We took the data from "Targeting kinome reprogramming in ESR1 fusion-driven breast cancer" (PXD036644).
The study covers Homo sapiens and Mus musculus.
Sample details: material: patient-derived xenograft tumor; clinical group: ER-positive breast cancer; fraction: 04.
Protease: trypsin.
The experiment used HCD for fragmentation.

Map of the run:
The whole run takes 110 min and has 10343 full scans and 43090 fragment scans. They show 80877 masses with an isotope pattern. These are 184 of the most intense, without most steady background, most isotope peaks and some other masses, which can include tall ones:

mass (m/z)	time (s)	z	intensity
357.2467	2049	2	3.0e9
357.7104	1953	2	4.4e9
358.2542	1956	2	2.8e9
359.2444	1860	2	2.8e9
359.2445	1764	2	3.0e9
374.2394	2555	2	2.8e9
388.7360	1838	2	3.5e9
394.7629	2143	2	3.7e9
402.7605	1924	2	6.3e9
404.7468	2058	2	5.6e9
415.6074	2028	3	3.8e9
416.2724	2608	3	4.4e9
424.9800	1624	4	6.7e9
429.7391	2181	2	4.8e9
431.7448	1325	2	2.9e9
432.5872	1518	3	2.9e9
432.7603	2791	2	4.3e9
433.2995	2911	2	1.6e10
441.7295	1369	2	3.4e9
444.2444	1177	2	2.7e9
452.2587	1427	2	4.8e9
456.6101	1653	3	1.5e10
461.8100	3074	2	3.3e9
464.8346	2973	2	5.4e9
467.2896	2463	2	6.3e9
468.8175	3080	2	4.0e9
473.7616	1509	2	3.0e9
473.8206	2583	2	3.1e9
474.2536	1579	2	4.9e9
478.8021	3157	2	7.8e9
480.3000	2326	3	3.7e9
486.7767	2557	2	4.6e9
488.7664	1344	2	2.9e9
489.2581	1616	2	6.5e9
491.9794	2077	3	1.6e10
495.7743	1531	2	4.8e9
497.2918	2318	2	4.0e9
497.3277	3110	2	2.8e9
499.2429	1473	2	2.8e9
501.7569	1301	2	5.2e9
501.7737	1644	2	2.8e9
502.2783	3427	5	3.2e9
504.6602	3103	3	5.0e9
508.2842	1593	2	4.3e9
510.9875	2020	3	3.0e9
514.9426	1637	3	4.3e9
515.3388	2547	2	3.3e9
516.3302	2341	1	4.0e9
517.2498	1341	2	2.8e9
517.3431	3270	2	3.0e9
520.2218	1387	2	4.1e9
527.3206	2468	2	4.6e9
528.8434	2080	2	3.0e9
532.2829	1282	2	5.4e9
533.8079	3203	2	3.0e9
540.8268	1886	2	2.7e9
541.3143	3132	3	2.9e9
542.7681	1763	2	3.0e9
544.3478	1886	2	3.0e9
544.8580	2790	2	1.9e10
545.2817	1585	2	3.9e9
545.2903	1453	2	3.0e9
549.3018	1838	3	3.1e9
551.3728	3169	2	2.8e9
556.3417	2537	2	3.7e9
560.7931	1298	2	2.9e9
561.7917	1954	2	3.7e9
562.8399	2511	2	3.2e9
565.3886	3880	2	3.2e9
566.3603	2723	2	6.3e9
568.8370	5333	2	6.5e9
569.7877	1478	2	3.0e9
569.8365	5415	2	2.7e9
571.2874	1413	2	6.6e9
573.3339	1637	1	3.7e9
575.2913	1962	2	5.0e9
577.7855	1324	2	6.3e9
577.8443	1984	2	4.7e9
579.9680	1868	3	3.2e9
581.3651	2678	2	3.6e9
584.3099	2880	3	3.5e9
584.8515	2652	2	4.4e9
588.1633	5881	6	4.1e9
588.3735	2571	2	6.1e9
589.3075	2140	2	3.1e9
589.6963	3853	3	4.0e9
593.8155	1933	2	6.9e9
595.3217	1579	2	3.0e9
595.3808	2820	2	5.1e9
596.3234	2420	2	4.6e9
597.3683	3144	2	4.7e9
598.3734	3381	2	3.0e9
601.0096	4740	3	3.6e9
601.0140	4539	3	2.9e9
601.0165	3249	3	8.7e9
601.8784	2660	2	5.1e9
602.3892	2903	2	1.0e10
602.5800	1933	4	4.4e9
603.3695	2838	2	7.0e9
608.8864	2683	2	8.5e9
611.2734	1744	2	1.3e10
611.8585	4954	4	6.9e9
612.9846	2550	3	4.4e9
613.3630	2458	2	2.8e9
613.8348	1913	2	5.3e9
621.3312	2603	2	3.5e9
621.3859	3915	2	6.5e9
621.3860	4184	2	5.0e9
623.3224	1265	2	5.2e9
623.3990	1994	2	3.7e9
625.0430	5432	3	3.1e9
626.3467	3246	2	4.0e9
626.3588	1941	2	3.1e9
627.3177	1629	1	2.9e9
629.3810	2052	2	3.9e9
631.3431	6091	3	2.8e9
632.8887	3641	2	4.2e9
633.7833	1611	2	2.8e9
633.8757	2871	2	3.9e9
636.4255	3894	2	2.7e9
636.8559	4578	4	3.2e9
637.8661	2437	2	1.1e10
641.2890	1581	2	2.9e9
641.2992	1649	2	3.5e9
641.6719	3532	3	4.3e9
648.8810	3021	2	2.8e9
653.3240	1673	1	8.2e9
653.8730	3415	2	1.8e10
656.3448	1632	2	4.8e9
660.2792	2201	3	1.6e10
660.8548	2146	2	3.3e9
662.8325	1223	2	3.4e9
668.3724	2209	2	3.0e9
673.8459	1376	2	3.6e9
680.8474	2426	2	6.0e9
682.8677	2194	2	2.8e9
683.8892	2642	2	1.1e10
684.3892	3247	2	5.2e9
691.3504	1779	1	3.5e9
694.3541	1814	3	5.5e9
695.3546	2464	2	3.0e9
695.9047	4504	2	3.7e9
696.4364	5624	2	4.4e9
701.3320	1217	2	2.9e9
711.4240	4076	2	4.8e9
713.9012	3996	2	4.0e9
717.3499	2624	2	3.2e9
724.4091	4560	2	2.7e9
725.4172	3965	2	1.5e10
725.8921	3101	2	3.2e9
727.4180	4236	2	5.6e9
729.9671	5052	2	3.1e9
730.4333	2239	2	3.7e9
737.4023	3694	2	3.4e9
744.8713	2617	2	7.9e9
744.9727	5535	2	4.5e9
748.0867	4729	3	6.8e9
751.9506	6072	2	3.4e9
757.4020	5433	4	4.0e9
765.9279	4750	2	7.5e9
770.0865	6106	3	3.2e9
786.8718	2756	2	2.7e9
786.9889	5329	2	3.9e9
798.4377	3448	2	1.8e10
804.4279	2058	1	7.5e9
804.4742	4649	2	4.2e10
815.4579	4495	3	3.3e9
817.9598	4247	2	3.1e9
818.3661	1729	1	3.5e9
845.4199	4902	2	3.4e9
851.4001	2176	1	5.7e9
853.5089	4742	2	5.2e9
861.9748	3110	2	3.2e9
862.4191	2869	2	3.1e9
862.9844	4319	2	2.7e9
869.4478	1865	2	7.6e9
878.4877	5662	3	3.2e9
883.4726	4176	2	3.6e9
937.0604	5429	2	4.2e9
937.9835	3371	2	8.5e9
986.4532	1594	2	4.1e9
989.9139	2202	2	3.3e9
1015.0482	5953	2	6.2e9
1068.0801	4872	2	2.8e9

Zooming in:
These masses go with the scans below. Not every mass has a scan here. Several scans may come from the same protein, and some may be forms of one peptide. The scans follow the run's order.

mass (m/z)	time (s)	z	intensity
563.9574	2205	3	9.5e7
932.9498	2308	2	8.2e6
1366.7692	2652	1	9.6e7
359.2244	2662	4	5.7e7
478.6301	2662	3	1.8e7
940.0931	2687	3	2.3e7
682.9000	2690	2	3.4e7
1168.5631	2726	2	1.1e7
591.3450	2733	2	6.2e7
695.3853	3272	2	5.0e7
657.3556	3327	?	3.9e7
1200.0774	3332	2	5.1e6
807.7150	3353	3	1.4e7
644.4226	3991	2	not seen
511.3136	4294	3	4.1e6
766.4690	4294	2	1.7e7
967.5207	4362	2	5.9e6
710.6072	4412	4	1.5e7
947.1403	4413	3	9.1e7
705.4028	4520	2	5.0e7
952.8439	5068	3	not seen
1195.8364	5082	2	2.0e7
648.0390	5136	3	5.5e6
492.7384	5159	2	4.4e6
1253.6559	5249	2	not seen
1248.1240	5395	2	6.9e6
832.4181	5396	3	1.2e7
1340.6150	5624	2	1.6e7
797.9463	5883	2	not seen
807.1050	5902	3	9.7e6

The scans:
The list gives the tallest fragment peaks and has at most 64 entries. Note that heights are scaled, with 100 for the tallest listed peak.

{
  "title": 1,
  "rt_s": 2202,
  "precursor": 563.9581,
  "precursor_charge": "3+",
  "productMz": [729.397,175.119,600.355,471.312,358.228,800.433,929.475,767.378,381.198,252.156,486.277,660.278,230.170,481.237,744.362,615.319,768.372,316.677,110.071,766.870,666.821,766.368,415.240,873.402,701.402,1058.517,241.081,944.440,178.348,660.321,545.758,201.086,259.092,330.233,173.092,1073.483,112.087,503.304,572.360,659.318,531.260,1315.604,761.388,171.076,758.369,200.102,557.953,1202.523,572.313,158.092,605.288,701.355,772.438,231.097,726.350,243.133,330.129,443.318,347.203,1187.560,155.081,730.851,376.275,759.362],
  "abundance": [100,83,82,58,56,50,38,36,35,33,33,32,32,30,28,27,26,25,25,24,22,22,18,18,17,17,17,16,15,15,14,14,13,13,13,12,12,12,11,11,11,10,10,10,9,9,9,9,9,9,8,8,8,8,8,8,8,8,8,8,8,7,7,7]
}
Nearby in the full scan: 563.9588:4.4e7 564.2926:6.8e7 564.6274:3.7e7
Peaks accounted for:
729.40 → b4
600.36 → b3
471.31 → b2
358.23 → b1
800.43 → b5
929.48 → b6
381.20 → y6 2+
230.17 → whole tag
481.24 → y8 2+
744.36 → y6-NH3
615.32 → y5-NH3
316.68 → y5 2+
666.82 → y11 2+
873.40 → y7-NH3
701.40 → a4
1058.52 → b7
241.08 → internal EE-H2O
944.44 → y8-NH3
545.76 → y9 2+
201.09 → internal EA
259.09 → internal EE
330.23 → a1
173.09 → internal EA-CO
1073.48 → y9-NH3
112.09 → imm. R-NH3
572.36 → a3
1315.60 → y11-NH3
761.39 → y6
557.95 → precursor-H2O 3+
1202.52 → y10-NH3
772.44 → a5
231.10 → internal EE-CO
243.13 → internal LE
330.13 → internal EEA
443.32 → a2
1187.56 → b8
Possible peptides: {"[+229.1629]-QLEEAEEESQRI": "90%"}

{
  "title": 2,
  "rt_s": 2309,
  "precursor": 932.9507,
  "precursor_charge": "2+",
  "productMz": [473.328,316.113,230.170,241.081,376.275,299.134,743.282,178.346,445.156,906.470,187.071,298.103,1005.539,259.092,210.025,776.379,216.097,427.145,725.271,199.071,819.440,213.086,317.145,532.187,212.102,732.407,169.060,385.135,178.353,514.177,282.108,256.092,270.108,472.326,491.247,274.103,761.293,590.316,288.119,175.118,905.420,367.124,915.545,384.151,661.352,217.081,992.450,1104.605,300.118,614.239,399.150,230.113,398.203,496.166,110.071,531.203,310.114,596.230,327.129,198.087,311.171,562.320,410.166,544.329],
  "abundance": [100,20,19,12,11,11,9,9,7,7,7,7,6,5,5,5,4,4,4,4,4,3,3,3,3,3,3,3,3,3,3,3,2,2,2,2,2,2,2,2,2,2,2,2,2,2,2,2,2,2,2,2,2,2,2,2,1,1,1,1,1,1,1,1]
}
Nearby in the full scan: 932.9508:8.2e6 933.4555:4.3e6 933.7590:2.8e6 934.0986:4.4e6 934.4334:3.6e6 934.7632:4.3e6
Peaks accounted for:
473.33 → y2
316.11 → b3
230.17 → whole tag
241.08 → b2-H2O
376.28 → y1
299.13 → internal SQT-H2O
743.28 → b7-H2O
445.16 → b4
906.47 → y7
187.07 → internal EG
298.10 → b3-H2O
1005.54 → y8
259.09 → b2
216.10 → internal SQ
427.15 → b4-H2O
199.07 → internal ES-H2O
819.44 → y6
213.09 → internal DP
317.15 → internal SQT
532.19 → b5
212.10 → internal QT-H2O
732.41 → y5
169.06 → internal EG-H2O
514.18 → b5-H2O
282.11 → internal SDP-H2O
256.09 → internal GES-H2O
274.10 → internal GES
761.29 → b7
288.12 → a3
217.08 → internal ES
1104.61 → y9
300.12 → internal SDP
230.11 → internal QT
198.09 → internal SQ-H2O
Possible peptides: {"[+42.0106]-SEGESQTVVSSGSDPK[+229.1629]": "99%"}

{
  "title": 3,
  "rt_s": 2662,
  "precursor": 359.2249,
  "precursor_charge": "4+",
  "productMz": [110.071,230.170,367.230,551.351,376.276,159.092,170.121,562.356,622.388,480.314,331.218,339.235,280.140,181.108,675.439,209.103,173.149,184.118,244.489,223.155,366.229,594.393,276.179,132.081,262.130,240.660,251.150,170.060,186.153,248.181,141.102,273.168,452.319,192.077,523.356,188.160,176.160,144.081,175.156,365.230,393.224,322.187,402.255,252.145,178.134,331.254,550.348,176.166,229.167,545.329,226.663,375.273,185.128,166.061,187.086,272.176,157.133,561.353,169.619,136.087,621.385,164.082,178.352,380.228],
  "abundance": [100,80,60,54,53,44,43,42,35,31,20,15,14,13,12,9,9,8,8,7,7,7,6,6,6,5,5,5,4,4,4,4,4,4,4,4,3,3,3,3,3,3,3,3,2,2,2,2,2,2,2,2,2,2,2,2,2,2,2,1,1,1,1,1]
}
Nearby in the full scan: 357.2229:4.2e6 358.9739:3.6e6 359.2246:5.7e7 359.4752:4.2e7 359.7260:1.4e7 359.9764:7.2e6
Peaks accounted for:
110.07 → imm. H
230.17 → whole tag
367.23 → b1
551.35 → b3
376.28 → y1
159.09 → imm. W
562.36 → y2
622.39 → b4
480.31 → b2
339.24 → a1
280.14 → internal AAH
181.11 → internal AH-CO
675.44 → y3
209.10 → internal AH
184.12 → b1 2+
223.16 → internal HL-CO
594.39 → a4
276.18 → b3 2+
240.66 → b2 2+
251.15 → internal HL
273.17 → y2-NH3 2+
452.32 → a2
523.36 → a3
393.22 → internal LAAH
322.19 → internal AHL
545.33 → y2-NH3
185.13 → internal LA
157.13 → internal LA-CO
380.23 → b5 2+
Possible peptides: {"[+229.1629]-HLAAHLWK[+229.1629]": "99%"}

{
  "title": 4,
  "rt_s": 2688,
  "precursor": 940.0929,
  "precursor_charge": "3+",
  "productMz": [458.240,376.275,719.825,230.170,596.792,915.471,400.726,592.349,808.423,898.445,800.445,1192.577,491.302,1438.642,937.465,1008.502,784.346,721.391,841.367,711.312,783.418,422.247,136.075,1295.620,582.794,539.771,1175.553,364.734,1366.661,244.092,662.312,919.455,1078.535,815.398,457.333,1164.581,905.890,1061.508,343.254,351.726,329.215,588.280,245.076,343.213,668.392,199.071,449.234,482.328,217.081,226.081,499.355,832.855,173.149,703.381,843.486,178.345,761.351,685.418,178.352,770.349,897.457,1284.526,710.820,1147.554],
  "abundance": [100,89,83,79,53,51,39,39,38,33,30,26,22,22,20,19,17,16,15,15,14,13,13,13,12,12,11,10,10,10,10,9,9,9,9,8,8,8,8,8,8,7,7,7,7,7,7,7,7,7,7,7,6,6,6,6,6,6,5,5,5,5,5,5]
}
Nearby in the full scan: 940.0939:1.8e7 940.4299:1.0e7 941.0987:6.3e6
Peaks accounted for:
458.24 → b6 2+
376.28 → y1
719.83 → b10 2+
230.17 → whole tag
596.79 → b8 2+
915.47 → b6
400.73 → b5 2+
592.35 → y3
808.42 → y5
898.45 → b6-NH3
800.45 → b5
1192.58 → b8
491.30 → y2
1438.64 → b10
937.47 → y6
1008.50 → y7
784.35 → b11 2+
721.39 → y4
841.37 → b12 2+
711.31 → b10-NH3 2+
783.42 → b5-NH3
136.08 → imm. Y
539.77 → b7 2+
1175.55 → b8-NH3
244.09 → internal EN
662.31 → b9 2+
919.46 → y6-H2O
1078.54 → b7
1164.58 → a8
905.89 → b13 2+
1061.51 → b7-NH3
343.25 → b1
588.28 → b8-NH3 2+
245.08 → internal ED
343.21 → b4 2+
668.39 → b4-NH3
199.07 → internal ES-H2O
449.23 → b6-H2O 2+
482.33 → b2-NH3
217.08 → internal ES
226.08 → internal EN-H2O
499.36 → b2
832.86 → b12-NH3 2+
703.38 → y4-H2O
685.42 → b4
897.46 → b6-H2O
710.82 → b10-H2O 2+
Possible peptides: {"[+229.1629]-LRGEDDYNMDENEAESETDK[+229.1629]": "99%"}

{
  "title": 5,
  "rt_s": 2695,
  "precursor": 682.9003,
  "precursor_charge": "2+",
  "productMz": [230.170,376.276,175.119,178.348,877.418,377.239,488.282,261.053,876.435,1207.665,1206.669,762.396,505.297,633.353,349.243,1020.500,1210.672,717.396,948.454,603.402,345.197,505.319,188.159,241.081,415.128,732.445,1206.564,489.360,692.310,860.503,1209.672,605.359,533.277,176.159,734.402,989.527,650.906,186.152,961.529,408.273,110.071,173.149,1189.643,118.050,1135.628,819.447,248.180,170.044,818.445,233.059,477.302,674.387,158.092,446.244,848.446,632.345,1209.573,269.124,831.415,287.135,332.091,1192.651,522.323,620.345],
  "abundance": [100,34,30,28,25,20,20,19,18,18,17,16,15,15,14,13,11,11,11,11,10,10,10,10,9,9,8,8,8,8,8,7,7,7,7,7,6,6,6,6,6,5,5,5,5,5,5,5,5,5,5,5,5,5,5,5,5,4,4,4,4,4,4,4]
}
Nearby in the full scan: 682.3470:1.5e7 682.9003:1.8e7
Peaks accounted for:
230.17 → whole tag
376.28 → y1
377.24 → b1
876.44 → b5
762.40 → b4
505.30 → b2
633.35 → b3
349.24 → a1
603.40 → y3
732.45 → y4
489.36 → y2
860.50 → y5
605.36 → a3
734.40 → a4
989.53 → b6
961.53 → a6
477.30 → a2
674.39 → precursor-NH3 2+
848.45 → a5
Possible peptides: {"[+229.1629]-FQQENLK[+229.1629]": "99%"}
Probably co-isolated: [+229.1629]-DTSVEDALER (2+, m/z 682.35): y1 175.12, b2 446.24, y4 488.28, b3 533.28, b4 632.35, y7 831.42

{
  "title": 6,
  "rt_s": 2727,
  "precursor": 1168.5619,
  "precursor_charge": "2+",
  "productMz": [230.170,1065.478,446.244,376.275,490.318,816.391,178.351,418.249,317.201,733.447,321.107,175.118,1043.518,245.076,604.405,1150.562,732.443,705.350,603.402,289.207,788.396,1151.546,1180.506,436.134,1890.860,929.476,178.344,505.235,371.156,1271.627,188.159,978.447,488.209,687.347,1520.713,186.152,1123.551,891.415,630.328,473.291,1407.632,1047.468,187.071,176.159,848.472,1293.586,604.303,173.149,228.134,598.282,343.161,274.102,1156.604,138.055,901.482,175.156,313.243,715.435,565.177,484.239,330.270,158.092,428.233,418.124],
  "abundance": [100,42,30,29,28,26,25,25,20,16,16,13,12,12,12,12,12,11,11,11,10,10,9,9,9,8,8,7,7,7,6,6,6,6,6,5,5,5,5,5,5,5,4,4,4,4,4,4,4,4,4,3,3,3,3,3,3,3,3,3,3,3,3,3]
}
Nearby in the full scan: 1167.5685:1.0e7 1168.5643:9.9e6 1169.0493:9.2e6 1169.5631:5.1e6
Peaks accounted for:
230.17 → whole tag
1065.48 → y11
446.24 → b2
816.39 → b6
418.25 → a2
317.20 → b1
175.12 → y1
1043.52 → b8
705.35 → y7
289.21 → a1
788.40 → a6
1180.51 → y12
1890.86 → y19
929.48 → b7
505.24 → y5
371.16 → internal EPSG
1271.63 → b10
978.45 → y10
488.21 → y5-NH3
687.35 → b5
1520.71 → y15
891.42 → y9
630.33 → b4
1407.63 → y14
1047.47 → y11-H2O
187.07 → internal GE
1293.59 → y13
604.30 → y6
228.13 → internal IN
598.28 → internal PSGEIN
343.16 → internal NID
274.10 → internal SGE
1156.60 → b9
901.48 → a7
484.24 → internal PSGEI
158.09 → y1-NH3
428.23 → b2-H2O
Possible peptides: {"[+229.1629]-SEPSGEINIDSSGETVGSGER": "90%"}

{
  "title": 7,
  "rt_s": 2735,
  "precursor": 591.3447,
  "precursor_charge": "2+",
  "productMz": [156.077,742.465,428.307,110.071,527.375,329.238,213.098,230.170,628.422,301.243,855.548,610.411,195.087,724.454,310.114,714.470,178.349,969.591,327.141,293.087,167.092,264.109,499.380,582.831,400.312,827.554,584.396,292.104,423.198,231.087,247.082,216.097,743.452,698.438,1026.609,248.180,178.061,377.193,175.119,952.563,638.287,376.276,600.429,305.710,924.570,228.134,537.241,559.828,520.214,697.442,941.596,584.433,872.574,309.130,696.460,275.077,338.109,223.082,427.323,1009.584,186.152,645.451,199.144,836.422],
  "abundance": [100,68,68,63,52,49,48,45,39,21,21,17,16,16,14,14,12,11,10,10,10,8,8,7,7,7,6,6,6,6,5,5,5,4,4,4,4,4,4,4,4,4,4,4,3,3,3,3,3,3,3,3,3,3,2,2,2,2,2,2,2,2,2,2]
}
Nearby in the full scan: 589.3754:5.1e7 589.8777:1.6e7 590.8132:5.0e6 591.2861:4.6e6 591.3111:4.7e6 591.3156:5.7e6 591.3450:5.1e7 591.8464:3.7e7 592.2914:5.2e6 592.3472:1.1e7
Peaks accounted for:
156.08 → y1
742.47 → b5
428.31 → b2
110.07 → imm. H
527.38 → b3
329.24 → b1
213.10 → y2
230.17 → whole tag
628.42 → b4
301.24 → a1
855.55 → b6
610.41 → b4-H2O
195.09 → y2-H2O
724.45 → b5-H2O
310.11 → y3-NH3
714.47 → a5
969.59 → b7
327.14 → y3
499.38 → a3
582.83 → precursor-NH3 2+
400.31 → a2
827.55 → a6
423.20 → y4-NH3
216.10 → internal TN
1026.61 → b8
952.56 → b7-NH3
638.29 → y6-NH3
600.43 → a4
228.13 → internal NL
537.24 → y5-NH3
941.60 → a7
309.13 → y3-H2O
1009.58 → b8-NH3
199.14 → internal VV
836.42 → y8-NH3
Possible peptides: {"[+229.1629]-VVVTNLNGH": "99%"}

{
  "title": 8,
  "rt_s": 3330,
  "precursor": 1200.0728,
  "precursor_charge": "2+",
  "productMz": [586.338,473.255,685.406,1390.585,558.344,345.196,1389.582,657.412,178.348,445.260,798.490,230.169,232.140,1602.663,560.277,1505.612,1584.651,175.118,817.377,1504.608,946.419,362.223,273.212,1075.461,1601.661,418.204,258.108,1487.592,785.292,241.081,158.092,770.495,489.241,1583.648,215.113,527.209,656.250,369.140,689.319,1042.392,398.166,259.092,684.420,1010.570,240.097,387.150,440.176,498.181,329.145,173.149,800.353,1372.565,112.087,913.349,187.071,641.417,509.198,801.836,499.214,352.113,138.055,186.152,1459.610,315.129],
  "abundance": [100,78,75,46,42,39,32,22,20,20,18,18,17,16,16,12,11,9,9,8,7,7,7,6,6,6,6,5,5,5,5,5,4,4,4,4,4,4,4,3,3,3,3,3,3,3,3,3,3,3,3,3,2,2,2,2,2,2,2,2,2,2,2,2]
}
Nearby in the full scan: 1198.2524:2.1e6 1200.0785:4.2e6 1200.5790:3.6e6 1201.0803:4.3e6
Peaks accounted for:
586.34 → b3
473.26 → b2
685.41 → b4
1390.59 → y13 iso1
558.34 → a3
345.20 → b1
1389.58 → y13
657.41 → a4
445.26 → a2
798.49 → b5
230.17 → whole tag
232.14 → y2
560.28 → y6
1505.61 → y14 iso1
175.12 → y1
817.38 → y8
1504.61 → y14
946.42 → y9
1075.46 → y10
1601.66 → y15
418.20 → y4
258.11 → internal QE
1487.59 → y14-NH3
241.08 → internal EE-H2O
158.09 → y1-NH3
770.50 → a5
489.24 → y5
1583.65 → y15-H2O
215.11 → y2-NH3
527.21 → internal PDGQE
656.25 → internal PDGQEE
369.14 → internal QEE-H2O
689.32 → y7
398.17 → internal PDGQ
259.09 → internal EE
1010.57 → b7
240.10 → internal QE-H2O
387.15 → internal QEE
329.15 → internal QEA
800.35 → y8-NH3
1372.57 → y13-NH3
112.09 → imm. R-NH3
187.07 → internal GE
315.13 → internal GQE
Possible peptides: {"[+229.1629]-DQLVIPDGQEEEQEAAGEGR": "99%"}

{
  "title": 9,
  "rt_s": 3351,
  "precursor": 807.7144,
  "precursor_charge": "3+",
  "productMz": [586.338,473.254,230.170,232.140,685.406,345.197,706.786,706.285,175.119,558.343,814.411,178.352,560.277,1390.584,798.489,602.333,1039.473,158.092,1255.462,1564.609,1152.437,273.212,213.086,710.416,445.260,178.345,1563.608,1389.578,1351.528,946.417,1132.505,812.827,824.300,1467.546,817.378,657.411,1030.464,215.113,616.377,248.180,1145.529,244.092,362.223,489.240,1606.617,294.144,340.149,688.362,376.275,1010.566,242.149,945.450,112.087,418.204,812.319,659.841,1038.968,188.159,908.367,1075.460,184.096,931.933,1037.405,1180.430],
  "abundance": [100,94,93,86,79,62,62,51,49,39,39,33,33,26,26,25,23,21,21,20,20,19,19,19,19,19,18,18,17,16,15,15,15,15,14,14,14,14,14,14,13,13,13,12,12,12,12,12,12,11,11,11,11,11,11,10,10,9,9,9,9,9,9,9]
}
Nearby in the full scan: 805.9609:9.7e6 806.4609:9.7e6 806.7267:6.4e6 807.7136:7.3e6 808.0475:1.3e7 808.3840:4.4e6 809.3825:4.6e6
Against scan 8, the neutral mass is about 21.99 Da heavier. Recurring here: scan 8's y1, y2, y4, y5, y6, y8, y9 and y10.
Peaks accounted for:
586.34 → b3
473.25 → b2
230.17 → whole tag
232.14 → y2
685.41 → b4
345.20 → b1
706.79 → y13 2+ iso1
706.29 → y13 2+
175.12 → y1
558.34 → a3
560.28 → y6
798.49 → b5
1039.47 → y19 2+ iso1
158.09 → y1-NH3
213.09 → internal PD
445.26 → a2
946.42 → y9
812.83 → y15 2+ iso1
817.38 → y8
657.41 → a4
1030.46 → y19-NH3 2+
215.11 → y2-NH3
244.09 → internal GEG
489.24 → y5
1606.62 → y15-NH3
1010.57 → b7
242.15 → internal QL
112.09 → imm. R-NH3
418.20 → y4
812.32 → y15 2+
1038.97 → y19 2+
1075.46 → y10
Possible peptides: {"[+229.1629]-DQLVIPDGQEEEQEAAGEGR, carrying a sodium ion in place of a proton (+21.982 Da) at an undetermined site": "90%"}

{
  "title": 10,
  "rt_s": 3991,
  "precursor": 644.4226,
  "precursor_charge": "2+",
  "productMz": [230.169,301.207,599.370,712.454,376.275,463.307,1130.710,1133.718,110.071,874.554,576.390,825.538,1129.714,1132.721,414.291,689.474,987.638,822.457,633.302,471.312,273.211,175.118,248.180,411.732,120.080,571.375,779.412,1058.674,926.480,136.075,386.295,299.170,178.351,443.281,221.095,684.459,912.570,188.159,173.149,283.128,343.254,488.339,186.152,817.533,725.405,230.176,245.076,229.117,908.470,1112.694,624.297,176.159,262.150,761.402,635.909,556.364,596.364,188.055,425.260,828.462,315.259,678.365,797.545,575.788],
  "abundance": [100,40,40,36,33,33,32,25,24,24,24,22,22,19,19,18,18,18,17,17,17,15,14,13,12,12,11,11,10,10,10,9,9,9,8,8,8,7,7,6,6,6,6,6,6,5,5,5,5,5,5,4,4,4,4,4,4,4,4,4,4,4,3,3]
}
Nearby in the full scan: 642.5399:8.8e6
Peaks accounted for:
230.17 → whole tag
301.21 → b1
599.37 → b4
712.45 → b5
376.28 → y1
463.31 → y2
874.55 → y6
576.39 → y3
825.54 → b6
414.29 → b2
689.47 → y4
987.64 → y7
471.31 → b3
273.21 → a1
571.38 → a4
386.30 → a2
299.17 → internal LGQ
684.46 → a5
912.57 → b7
817.53 → y5
635.91 → precursor-NH3 2+
797.55 → a6
Possible peptides: {"[+229.1629]-ALGQLISK[+229.1629]": "99%"}

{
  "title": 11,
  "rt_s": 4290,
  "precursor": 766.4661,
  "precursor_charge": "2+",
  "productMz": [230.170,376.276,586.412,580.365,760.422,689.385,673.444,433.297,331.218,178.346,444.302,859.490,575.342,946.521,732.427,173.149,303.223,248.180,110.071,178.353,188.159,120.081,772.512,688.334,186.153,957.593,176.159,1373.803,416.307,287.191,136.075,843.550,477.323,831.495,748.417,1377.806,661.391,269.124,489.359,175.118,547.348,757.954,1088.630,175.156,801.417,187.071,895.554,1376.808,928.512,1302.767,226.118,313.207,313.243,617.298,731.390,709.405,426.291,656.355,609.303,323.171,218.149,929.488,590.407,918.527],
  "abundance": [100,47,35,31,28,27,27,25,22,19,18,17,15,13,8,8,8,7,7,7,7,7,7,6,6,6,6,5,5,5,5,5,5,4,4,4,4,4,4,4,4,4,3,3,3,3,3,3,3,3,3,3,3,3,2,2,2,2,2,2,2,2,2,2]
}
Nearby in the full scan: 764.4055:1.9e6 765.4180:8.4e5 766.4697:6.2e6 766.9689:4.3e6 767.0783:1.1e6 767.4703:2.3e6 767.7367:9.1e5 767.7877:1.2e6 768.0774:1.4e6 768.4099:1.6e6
Peaks accounted for:
230.17 → whole tag
376.28 → y1
586.41 → y3
760.42 → b5
689.39 → b4
673.44 → y4
331.22 → b1
444.30 → b2
859.49 → b6
575.34 → b3
946.52 → b7
732.43 → a5
303.22 → a1
772.51 → y5
957.59 → y7
416.31 → a2
843.55 → y6
831.50 → a6
661.39 → a4
489.36 → y2
547.35 → a3
757.95 → precursor-NH3 2+
1088.63 → y8
928.51 → b7-H2O
426.29 → b2-H2O
929.49 → b7-NH3
918.53 → a7
Possible peptides: {"[+229.1629]-TLMNAVSPLK[+229.1629]": "99%"}

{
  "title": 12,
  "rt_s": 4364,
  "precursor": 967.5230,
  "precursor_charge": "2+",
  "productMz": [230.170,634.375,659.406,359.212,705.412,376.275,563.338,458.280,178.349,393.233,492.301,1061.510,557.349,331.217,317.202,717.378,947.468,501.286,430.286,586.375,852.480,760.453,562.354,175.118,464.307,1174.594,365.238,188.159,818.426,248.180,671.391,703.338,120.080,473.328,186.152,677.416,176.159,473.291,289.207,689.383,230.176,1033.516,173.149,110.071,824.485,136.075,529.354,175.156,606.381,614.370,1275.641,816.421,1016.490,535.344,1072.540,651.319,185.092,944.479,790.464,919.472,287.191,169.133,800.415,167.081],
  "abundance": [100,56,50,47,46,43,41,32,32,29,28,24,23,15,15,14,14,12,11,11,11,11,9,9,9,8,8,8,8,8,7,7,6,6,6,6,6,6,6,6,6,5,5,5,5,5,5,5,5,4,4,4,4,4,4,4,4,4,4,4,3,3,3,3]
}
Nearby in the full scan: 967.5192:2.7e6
Peaks accounted for:
230.17 → whole tag
659.41 → y3
359.21 → b1
376.28 → y1
458.28 → b2
1061.51 → b7
557.35 → b3
331.22 → a1
717.38 → b4
947.47 → b6
430.29 → a2
760.45 → y4
562.35 → y2
1174.59 → b8
818.43 → b5
689.38 → a4
1033.52 → a7
529.35 → a3
1275.64 → b9
919.47 → a6
800.42 → b5-H2O
Possible peptides: {"[+229.1629]-EVVC[+57.0215]TENLTPWK[+229.1629]": "99%"}

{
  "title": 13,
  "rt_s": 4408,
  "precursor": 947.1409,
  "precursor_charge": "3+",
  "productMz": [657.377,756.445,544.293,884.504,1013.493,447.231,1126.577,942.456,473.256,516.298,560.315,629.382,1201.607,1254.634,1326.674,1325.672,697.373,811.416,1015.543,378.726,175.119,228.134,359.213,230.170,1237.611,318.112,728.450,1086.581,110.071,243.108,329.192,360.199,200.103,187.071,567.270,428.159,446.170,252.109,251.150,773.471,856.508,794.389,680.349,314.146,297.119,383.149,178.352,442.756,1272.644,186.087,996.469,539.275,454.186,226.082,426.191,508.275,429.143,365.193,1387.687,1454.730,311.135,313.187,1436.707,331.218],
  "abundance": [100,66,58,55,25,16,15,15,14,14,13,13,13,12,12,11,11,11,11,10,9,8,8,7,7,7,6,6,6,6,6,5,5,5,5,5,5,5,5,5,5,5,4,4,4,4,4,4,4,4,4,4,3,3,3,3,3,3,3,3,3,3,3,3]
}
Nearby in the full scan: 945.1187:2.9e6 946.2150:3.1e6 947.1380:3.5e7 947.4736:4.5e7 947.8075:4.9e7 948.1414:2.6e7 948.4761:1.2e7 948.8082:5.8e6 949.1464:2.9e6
Peaks accounted for:
657.38 → b4
756.45 → b5
544.29 → b3
884.50 → b6
1013.49 → y9
447.23 → y4
1126.58 → y10
942.46 → y8
473.26 → b2
516.30 → a3
560.32 → y5
629.38 → a4
1201.61 → b9
1254.63 → y11
1326.67 → y12 iso1
1325.67 → y12
697.37 → y6
811.42 → y7
1015.54 → b7
175.12 → y1
228.13 → internal VQ
359.21 → b1
230.17 → whole tag
1237.61 → y11-NH3
318.11 → internal MAD
728.45 → a5
1086.58 → b8
110.07 → imm. H
243.11 → internal NQ
360.20 → y3
200.10 → internal QA
187.07 → internal AD
446.17 → internal QMAD
252.11 → internal NH
251.15 → internal HL
856.51 → a6
794.39 → y7-NH3
680.35 → y6-NH3
314.15 → internal ANQ
383.15 → internal MNH
1272.64 → b10
186.09 → internal NA
996.47 → y9-NH3
454.19 → internal AMNH
365.19 → internal NHL
313.19 → internal AQL
1436.71 → y13-NH3
331.22 → a1
Possible peptides: {"[+229.1629]-ENALVQMADANQAQLAMNHLSGQR": "99%"}

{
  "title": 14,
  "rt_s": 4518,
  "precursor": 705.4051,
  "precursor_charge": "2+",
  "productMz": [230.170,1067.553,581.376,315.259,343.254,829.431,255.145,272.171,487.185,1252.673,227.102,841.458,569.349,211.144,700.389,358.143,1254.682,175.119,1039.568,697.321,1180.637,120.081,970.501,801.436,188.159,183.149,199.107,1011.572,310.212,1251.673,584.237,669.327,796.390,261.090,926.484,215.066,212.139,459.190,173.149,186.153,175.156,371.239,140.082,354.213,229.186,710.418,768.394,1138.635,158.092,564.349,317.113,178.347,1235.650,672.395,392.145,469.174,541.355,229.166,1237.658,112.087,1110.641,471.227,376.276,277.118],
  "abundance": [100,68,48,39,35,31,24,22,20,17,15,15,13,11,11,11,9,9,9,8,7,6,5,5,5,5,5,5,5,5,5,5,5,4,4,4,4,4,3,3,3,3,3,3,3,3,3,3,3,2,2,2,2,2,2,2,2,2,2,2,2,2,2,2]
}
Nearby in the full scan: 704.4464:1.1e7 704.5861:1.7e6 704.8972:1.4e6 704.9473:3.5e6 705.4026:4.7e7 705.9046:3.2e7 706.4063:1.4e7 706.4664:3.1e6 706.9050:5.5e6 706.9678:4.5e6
Peaks accounted for:
230.17 → whole tag
1067.55 → y9
581.38 → y5
315.26 → a1
343.25 → b1
829.43 → b5
255.15 → y2-NH3
272.17 → y2
487.19 → internal PEME
227.10 → internal PE
841.46 → y7
569.35 → b3
211.14 → internal PL
700.39 → b4
358.14 → internal PEM
175.12 → y1
1039.57 → b7
697.32 → internal PEMEPL
970.50 → y8
801.44 → a5
183.15 → internal PL-CO
199.11 → internal PE-CO
1011.57 → a7
310.21 → internal PLV
584.24 → internal PEMEP
261.09 → internal EM
926.48 → b6
371.24 → y3
354.21 → y3-NH3
710.42 → y6
1138.64 → b8
158.09 → y1-NH3
564.35 → y5-NH3
672.40 → a4
541.36 → a3
112.09 → imm. R-NH3
1110.64 → a8
471.23 → internal MEPL
Possible peptides: {"[+229.1629]-LPEMEPLVPR": "99%"}

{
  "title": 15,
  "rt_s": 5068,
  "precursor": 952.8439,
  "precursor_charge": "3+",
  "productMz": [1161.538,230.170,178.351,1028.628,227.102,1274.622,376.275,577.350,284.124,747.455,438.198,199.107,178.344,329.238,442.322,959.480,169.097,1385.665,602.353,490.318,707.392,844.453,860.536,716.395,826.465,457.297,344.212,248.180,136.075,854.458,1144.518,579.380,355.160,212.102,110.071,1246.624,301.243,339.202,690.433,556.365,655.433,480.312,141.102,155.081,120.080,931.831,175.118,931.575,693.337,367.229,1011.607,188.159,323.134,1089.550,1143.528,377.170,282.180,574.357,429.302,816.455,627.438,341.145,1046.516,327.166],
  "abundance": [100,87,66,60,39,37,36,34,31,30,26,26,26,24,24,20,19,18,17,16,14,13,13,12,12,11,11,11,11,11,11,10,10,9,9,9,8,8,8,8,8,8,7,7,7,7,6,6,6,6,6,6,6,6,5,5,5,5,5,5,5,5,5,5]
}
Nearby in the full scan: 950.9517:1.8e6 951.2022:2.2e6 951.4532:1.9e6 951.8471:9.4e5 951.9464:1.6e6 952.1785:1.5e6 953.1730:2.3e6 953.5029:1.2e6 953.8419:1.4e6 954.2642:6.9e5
Peaks accounted for:
1161.54 → b8
230.17 → whole tag
1028.63 → y8
227.10 → internal PE
1274.62 → b9
376.28 → y1
577.35 → y3
284.12 → internal PEG
747.46 → y5
199.11 → internal PE-CO
329.24 → b1
442.32 → b2
959.48 → b6
169.10 → internal PA
602.35 → b3
490.32 → y2
844.45 → b5
860.54 → y6
716.40 → b4
1144.52 → b8-NH3
355.16 → internal PEGA
1246.62 → a9
301.24 → a1
339.20 → internal PALG
690.43 → y4
141.10 → internal PA-CO
931.58 → y7
1011.61 → y8-NH3
1143.53 → b8-H2O
282.18 → internal PAL
574.36 → a3
816.46 → a5
1046.52 → b7
Possible peptides: {"[+229.1629]-VLC[+57.0215]NQDSDLPEGATVPALGLSNK[+229.1629]": "99%"}

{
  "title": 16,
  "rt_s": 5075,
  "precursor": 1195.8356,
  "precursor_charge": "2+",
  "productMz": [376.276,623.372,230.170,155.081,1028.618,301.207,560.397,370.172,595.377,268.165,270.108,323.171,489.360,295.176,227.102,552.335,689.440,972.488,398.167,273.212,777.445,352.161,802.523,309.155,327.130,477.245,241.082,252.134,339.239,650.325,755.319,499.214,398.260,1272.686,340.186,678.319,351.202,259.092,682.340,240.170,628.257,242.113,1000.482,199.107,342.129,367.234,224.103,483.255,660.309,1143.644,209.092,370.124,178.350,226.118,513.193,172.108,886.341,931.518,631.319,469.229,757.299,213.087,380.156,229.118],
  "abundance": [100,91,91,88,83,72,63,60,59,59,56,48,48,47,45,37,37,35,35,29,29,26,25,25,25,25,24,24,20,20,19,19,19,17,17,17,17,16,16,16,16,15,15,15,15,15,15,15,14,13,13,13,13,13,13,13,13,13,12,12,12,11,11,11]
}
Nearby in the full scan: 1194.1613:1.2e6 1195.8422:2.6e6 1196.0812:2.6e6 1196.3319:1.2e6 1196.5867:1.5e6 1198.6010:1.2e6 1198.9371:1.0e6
Peaks accounted for: none made
Possible peptides: not identified

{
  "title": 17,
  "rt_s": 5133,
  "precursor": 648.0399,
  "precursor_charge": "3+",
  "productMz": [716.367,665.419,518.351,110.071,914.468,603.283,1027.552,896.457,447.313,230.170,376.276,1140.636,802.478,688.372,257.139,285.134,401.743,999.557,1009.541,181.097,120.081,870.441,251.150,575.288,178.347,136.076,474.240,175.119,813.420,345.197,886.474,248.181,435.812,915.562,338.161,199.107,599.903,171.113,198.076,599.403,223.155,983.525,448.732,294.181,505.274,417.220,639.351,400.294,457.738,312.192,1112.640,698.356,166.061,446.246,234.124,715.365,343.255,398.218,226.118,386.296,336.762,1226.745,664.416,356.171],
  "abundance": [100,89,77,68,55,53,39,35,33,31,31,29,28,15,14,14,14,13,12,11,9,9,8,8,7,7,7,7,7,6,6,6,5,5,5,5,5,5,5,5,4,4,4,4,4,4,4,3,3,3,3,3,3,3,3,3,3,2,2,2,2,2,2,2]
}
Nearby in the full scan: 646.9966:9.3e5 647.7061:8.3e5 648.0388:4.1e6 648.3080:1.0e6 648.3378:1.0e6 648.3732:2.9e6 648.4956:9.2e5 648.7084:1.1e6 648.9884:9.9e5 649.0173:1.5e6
Peaks accounted for:
716.37 → b4
665.42 → y4
518.35 → y3
110.07 → imm. H
914.47 → b6
603.28 → b3
1027.55 → b7
896.46 → b6-H2O
447.31 → y2
230.17 → whole tag
376.28 → y1
1140.64 → b8
802.48 → y5
688.37 → a4
257.14 → internal HF-CO
285.13 → internal HF
401.74 → y5 2+
999.56 → a7
1009.54 → b7-H2O
181.10 → internal PT-H2O
120.08 → imm. F
251.15 → internal LH
575.29 → a3
474.24 → b2
813.42 → b5
345.20 → b1
886.47 → a6
915.56 → y6
199.11 → internal PT
171.11 → internal PT-CO
223.16 → internal LH-CO
294.18 → internal LPT-H2O
639.35 → b9 2+
312.19 → internal LPT
1112.64 → a8
698.36 → b4-H2O
446.25 → a2
398.22 → internal LHF
1226.75 → y9
356.17 → internal HFA
Possible peptides: {"[+229.1629]-DEELPTLLHFAAK[+229.1629]": "99%"}

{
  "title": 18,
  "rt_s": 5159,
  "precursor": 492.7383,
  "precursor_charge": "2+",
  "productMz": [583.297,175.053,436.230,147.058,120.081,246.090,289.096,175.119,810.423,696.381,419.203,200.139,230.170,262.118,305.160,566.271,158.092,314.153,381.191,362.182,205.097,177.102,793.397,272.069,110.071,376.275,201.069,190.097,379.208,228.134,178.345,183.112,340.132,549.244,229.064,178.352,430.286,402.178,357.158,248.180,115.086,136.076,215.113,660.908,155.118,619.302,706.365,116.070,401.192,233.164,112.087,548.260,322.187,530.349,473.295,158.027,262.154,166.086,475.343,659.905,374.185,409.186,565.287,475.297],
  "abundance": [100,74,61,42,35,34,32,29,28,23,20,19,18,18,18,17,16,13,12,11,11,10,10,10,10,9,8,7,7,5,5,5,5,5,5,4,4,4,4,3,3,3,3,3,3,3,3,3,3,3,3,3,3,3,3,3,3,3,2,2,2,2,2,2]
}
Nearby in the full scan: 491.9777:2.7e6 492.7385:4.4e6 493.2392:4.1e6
Peaks accounted for: none made
Possible peptides: no confident match

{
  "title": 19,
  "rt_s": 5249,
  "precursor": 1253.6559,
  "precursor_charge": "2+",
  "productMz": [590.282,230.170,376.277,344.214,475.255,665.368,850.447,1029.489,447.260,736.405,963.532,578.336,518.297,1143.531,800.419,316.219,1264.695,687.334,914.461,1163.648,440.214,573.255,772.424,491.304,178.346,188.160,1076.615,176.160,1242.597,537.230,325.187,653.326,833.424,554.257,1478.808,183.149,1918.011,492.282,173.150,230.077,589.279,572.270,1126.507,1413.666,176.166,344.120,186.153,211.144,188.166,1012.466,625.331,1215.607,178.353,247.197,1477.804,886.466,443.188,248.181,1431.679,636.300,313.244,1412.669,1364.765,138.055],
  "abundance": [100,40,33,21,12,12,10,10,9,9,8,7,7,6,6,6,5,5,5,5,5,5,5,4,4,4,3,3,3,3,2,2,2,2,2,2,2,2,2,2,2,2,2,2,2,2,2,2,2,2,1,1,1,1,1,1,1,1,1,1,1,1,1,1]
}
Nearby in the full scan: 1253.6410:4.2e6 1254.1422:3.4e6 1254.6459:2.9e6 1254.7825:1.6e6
Peaks accounted for:
590.28 → b3
230.17 → whole tag
376.28 → y1
344.21 → b1
475.26 → b2
665.37 → y4
850.45 → y6
1029.49 → b7
447.26 → a2
736.41 → y5
963.53 → y7
578.34 → y3
1143.53 → b8
800.42 → b5
316.22 → a1
1264.70 → y10
687.33 → b4
914.46 → b6
1163.65 → y9
440.21 → internal DPLN
573.26 → b3-NH3
772.42 → a5
491.30 → y2
1076.62 → y8
1242.60 → b9
325.19 → internal PLN
653.33 → internal PLNDNV
833.42 → y6-NH3
554.26 → internal PLNDN
1478.81 → y12 iso1
183.15 → internal PL-CO
230.08 → internal ND
572.27 → b3-H2O
1126.51 → b8-NH3
1413.67 → b11-NH3
344.12 → internal NDN
211.14 → internal PL
1012.47 → b7-NH3
1477.80 → y12
886.47 → a6
443.19 → internal NDNV
1412.67 → b11-H2O
Possible peptides: {"[+229.1629]-NMDPLNDNVTSLLNASSDK[+229.1629]": "90%"}

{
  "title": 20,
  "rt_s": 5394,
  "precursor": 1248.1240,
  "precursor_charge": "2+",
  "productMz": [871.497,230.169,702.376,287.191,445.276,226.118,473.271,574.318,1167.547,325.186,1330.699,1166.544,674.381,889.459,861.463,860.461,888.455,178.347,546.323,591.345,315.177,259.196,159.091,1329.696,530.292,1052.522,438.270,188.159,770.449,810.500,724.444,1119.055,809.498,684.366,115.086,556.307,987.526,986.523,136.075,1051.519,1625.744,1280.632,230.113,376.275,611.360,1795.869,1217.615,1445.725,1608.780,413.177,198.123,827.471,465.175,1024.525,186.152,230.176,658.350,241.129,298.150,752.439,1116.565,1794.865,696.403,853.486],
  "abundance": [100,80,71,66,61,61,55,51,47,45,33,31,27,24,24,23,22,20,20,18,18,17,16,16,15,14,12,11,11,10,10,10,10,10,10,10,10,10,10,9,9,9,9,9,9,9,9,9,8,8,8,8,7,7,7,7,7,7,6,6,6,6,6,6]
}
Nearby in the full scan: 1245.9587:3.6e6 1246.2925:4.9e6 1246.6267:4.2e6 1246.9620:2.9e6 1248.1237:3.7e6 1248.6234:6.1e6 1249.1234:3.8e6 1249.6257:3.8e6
Peaks accounted for:
871.50 → y8
230.17 → whole tag
702.38 → b4
287.19 → b1
445.28 → a2
226.12 → internal PQ
473.27 → b2
574.32 → b3
325.19 → internal PQV
1166.54 → b7
674.38 → a4
889.46 → b5 iso1
861.46 → a5 iso1
860.46 → a5
888.46 → b5
546.32 → a3
315.18 → internal GTR
259.20 → a1
159.09 → imm. W
1329.70 → y12
438.27 → internal PQVI
684.37 → b4-H2O
556.31 → b3-H2O
987.53 → y9 iso1
986.52 → y9
136.08 → imm. Y
1051.52 → b6
230.11 → internal TQ
198.12 → internal PQ-CO
465.18 → internal WYD
696.40 → y6-NH3
853.49 → y8-H2O
Possible peptides: {"[+229.1629]-GWTQWYDLTEDGTRPQVIT": "99%"}

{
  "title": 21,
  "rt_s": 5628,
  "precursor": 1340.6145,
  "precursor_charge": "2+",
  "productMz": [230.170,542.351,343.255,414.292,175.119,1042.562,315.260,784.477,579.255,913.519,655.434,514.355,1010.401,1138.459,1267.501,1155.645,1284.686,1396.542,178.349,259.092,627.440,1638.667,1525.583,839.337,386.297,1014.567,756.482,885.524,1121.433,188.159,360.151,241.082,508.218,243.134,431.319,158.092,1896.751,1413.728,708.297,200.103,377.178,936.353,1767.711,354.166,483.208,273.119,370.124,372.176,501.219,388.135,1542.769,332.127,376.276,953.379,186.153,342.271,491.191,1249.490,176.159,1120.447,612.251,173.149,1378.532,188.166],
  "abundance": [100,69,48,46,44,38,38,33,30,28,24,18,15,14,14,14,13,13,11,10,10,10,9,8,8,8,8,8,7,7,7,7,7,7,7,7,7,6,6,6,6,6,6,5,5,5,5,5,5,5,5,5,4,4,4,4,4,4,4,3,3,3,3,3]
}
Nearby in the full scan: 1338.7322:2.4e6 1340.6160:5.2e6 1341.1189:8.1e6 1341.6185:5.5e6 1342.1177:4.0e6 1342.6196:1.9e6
Peaks accounted for:
230.17 → whole tag
542.35 → b3
343.26 → b1
414.29 → b2
175.12 → y1
1042.56 → b7
315.26 → a1
784.48 → b5
579.26 → y5
913.52 → b6
655.43 → b4
514.36 → a3
1010.40 → y9
1138.46 → y10
1267.50 → y11
1155.65 → b8
1284.69 → b9
1396.54 → y12
259.09 → internal EE
627.44 → a4
1638.67 → y14
1525.58 → y13
839.34 → y7
386.30 → a2
1014.57 → a7
756.48 → a5
885.52 → a6
1121.43 → y10-NH3
360.15 → y3-NH3
241.08 → internal EE-H2O
508.22 → y4
243.13 → internal LE
158.09 → y1-NH3
1896.75 → y16
1413.73 → b10
708.30 → y6
200.10 → internal AQ
377.18 → y3
936.35 → y8-NH3
1767.71 → y15
354.17 → internal LEE-H2O
273.12 → y2-NH3
370.12 → internal EEE-H2O
372.18 → internal LEE
501.22 → internal LEEE
388.14 → internal EEE
1542.77 → b11
332.13 → internal MEA
953.38 → y8
491.19 → y4-NH3
1249.49 → y11-H2O
1120.45 → y10-H2O
1378.53 → y12-H2O
Possible peptides: {"[+229.1629]-IAQLEEELEEEQGNMEAMSDR": "99%"}

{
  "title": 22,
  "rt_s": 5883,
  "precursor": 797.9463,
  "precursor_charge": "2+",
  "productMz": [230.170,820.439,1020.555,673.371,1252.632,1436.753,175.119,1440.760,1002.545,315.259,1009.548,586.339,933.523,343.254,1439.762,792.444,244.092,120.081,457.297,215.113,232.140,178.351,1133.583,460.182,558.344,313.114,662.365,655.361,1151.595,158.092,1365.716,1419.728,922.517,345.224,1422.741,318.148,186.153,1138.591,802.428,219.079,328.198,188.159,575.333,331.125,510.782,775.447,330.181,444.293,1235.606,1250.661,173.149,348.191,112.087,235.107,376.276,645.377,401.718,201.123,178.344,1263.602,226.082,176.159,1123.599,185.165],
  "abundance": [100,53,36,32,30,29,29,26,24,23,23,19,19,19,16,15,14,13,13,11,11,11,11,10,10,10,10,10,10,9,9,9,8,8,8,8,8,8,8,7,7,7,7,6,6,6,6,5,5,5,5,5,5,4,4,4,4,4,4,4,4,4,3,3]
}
Peaks accounted for:
230.17 → whole tag
820.44 → b5
1020.56 → b7
673.37 → b4
1252.63 → y11
175.12 → y1
1002.55 → b7-H2O
315.26 → a1
1009.55 → y9
586.34 → b3
933.52 → b6
343.25 → b1
792.44 → a5
244.09 → internal NE
120.08 → imm. F
457.30 → b2
215.11 → y2-NH3
232.14 → y2
1133.58 → b8-H2O
558.34 → a3
313.11 → internal NES-H2O
662.37 → y6
655.36 → b4-H2O
1151.60 → b8
158.09 → y1-NH3
922.52 → y8
345.22 → y3
318.15 → internal SMV
1138.59 → y10
802.43 → b5-H2O
219.08 → internal SM
328.20 → y3-NH3
575.33 → y5
331.13 → internal NES
775.45 → y7
330.18 → internal SFI-H2O
444.29 → y4
1235.61 → y11-NH3
1250.66 → b9
348.19 → internal SFI
112.09 → imm. R-NH3
235.11 → internal SF
645.38 → a4
201.12 → internal IS
226.08 → internal NE-H2O
1123.60 → a8
Possible peptides: {"[+229.1629]-INESFISMVIGR": "99%"}

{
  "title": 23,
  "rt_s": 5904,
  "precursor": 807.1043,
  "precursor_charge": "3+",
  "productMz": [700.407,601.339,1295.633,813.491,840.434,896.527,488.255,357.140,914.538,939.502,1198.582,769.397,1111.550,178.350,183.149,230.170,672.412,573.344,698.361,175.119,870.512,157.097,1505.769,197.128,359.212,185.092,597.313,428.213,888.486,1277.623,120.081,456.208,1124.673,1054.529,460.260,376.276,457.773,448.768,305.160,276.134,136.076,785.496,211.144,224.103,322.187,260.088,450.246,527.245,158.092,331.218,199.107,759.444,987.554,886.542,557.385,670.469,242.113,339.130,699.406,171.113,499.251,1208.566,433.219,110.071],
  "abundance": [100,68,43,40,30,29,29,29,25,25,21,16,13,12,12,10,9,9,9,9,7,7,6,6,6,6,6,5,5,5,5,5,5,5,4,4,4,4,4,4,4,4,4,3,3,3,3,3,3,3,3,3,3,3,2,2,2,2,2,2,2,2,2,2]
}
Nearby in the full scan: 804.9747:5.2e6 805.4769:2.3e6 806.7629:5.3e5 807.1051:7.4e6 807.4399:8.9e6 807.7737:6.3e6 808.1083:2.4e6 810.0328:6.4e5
Peaks accounted for:
700.41 → b4
601.34 → b3
1295.63 → y12
813.49 → b5
840.43 → y7
896.53 → b6-H2O
488.26 → b2
357.14 → internal PSGD
914.54 → b6
939.50 → y8
1198.58 → y11
769.40 → y6
1111.55 → y10
183.15 → internal PL-CO
230.17 → whole tag
672.41 → a4
573.34 → a3
698.36 → y5
175.12 → y1
157.10 → internal PS-CO
1505.77 → y14
359.21 → b1
185.09 → internal PS
597.31 → y4
1277.62 → y12-H2O
120.08 → imm. F
456.21 → internal PSGDV
1124.67 → b8
1054.53 → y9
460.26 → a2
305.16 → y2-NH3
276.13 → internal FQ
785.50 → a5
211.14 → internal PL
224.10 → internal PSG-H2O
322.19 → y2
260.09 → internal SGD
450.25 → y3
527.25 → internal PSGDVA
158.09 → y1-NH3
331.22 → a1
199.11 → internal TP
886.54 → a6
242.11 → internal PSG
171.11 → internal VA
433.22 → y3-NH3
Possible peptides: {"[+229.1629]-EELVITPLPSGDVAATFQFR": "99%"}

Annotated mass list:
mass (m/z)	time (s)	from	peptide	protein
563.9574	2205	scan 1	[+229.1629]-QLEEAEEESQRI	MYH11
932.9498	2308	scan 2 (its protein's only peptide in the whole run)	[+42.0106]-SEGESQTVVSSGSDPK[+229.1629]	Nrbp1 (rests on one peptide)
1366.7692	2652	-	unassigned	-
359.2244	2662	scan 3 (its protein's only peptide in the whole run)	[+229.1629]-HLAAHLWK[+229.1629]	FARP1 (rests on one peptide)
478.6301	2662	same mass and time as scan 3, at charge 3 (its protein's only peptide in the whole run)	[+229.1629]-HLAAHLWK[+229.1629]	FARP1 (rests on one peptide)
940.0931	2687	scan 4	[+229.1629]-LRGEDDYNMDENEAESETDK[+229.1629]	GOLM1
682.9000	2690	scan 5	[+229.1629]-FQQENLK[+229.1629]	PIK3AP1
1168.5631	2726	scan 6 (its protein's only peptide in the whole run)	[+229.1629]-SEPSGEINIDSSGETVGSGER	NCAPD3 (rests on one peptide)
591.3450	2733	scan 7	[+229.1629]-VVVTNLNGH	ELP2
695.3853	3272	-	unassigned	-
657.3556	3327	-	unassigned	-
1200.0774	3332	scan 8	[+229.1629]-DQLVIPDGQEEEQEAAGEGR	GOLM1
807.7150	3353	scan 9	[+229.1629]-DQLVIPDGQEEEQEAAGEGR with a sodium ion in place of a proton (+21.982 Da); the site is not settled	GOLM1
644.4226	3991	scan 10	[+229.1629]-ALGQLISK[+229.1629]	PIGT
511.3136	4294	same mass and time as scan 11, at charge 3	[+229.1629]-TLMNAVSPLK[+229.1629]	WASHC5
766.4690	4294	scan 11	[+229.1629]-TLMNAVSPLK[+229.1629]	WASHC5
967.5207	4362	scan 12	[+229.1629]-EVVC[+57.0215]TENLTPWK[+229.1629]	PIGT
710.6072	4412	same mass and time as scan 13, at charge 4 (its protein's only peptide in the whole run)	[+229.1629]-ENALVQMADANQAQLAMNHLSGQR	PTBP3 (rests on one peptide)
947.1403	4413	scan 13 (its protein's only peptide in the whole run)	[+229.1629]-ENALVQMADANQAQLAMNHLSGQR	PTBP3 (rests on one peptide)
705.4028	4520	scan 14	[+229.1629]-LPEMEPLVPR	PCM1
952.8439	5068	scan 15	[+229.1629]-VLC[+57.0215]NQDSDLPEGATVPALGLSNK[+229.1629]	ELP2
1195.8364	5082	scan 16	unassigned	-
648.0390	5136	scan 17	[+229.1629]-DEELPTLLHFAAK[+229.1629]	PIK3AP1
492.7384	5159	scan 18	unassigned	-
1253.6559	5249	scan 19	[+229.1629]-NMDPLNDNVTSLLNASSDK[+229.1629]	MYH11
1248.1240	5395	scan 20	[+229.1629]-GWTQWYDLTEDGTRPQVIT	Esyt2
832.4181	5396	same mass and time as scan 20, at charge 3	[+229.1629]-GWTQWYDLTEDGTRPQVIT	Esyt2
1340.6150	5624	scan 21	[+229.1629]-IAQLEEELEEEQGNMEAMSDR	MYH11
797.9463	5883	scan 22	[+229.1629]-INESFISMVIGR	WASHC5
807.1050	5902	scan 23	[+229.1629]-EELVITPLPSGDVAATFQFR	PIGT

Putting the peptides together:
- Scans 1, 19 and 21: 3 peptides of Myosin-11 (MYH11, P35749, Homo sapiens). These scans cover residues 595-613, 1738-1758 and 1885-1896 of its 1972 residues.
- Scans 4, 8 and 9: 2 peptides of Golgi membrane protein 1 (GOLM1, Q8NBJ4, Homo sapiens). These scans cover residues 321-340 and 345-364 of its 401 residues.
- Scans 5 and 17: 2 peptides of Phosphoinositide 3-kinase adapter protein 1 (PIK3AP1, Q6ZUJ8, Homo sapiens). These scans cover residues 333-345 and 645-651 of its 805 residues.
- Scans 7 and 15: 2 peptides of Elongator complex protein 2 (ELP2, Q6IA86, Homo sapiens). These scans cover residues 49-57 and 485-507 of its 826 residues.
- Scans 10, 12 and 23: 3 peptides of GPI-anchor transamidase component PIGT (PIGT, Q969N2, Homo sapiens). These scans cover residues 32-51, 72-79 and 179-190 of its 578 residues.
- Scans 11 and 22: 2 peptides of WASH complex subunit 5 (WASHC5, Q12768, Homo sapiens). These scans cover residues 217-228 and 911-920 of its 1159 residues.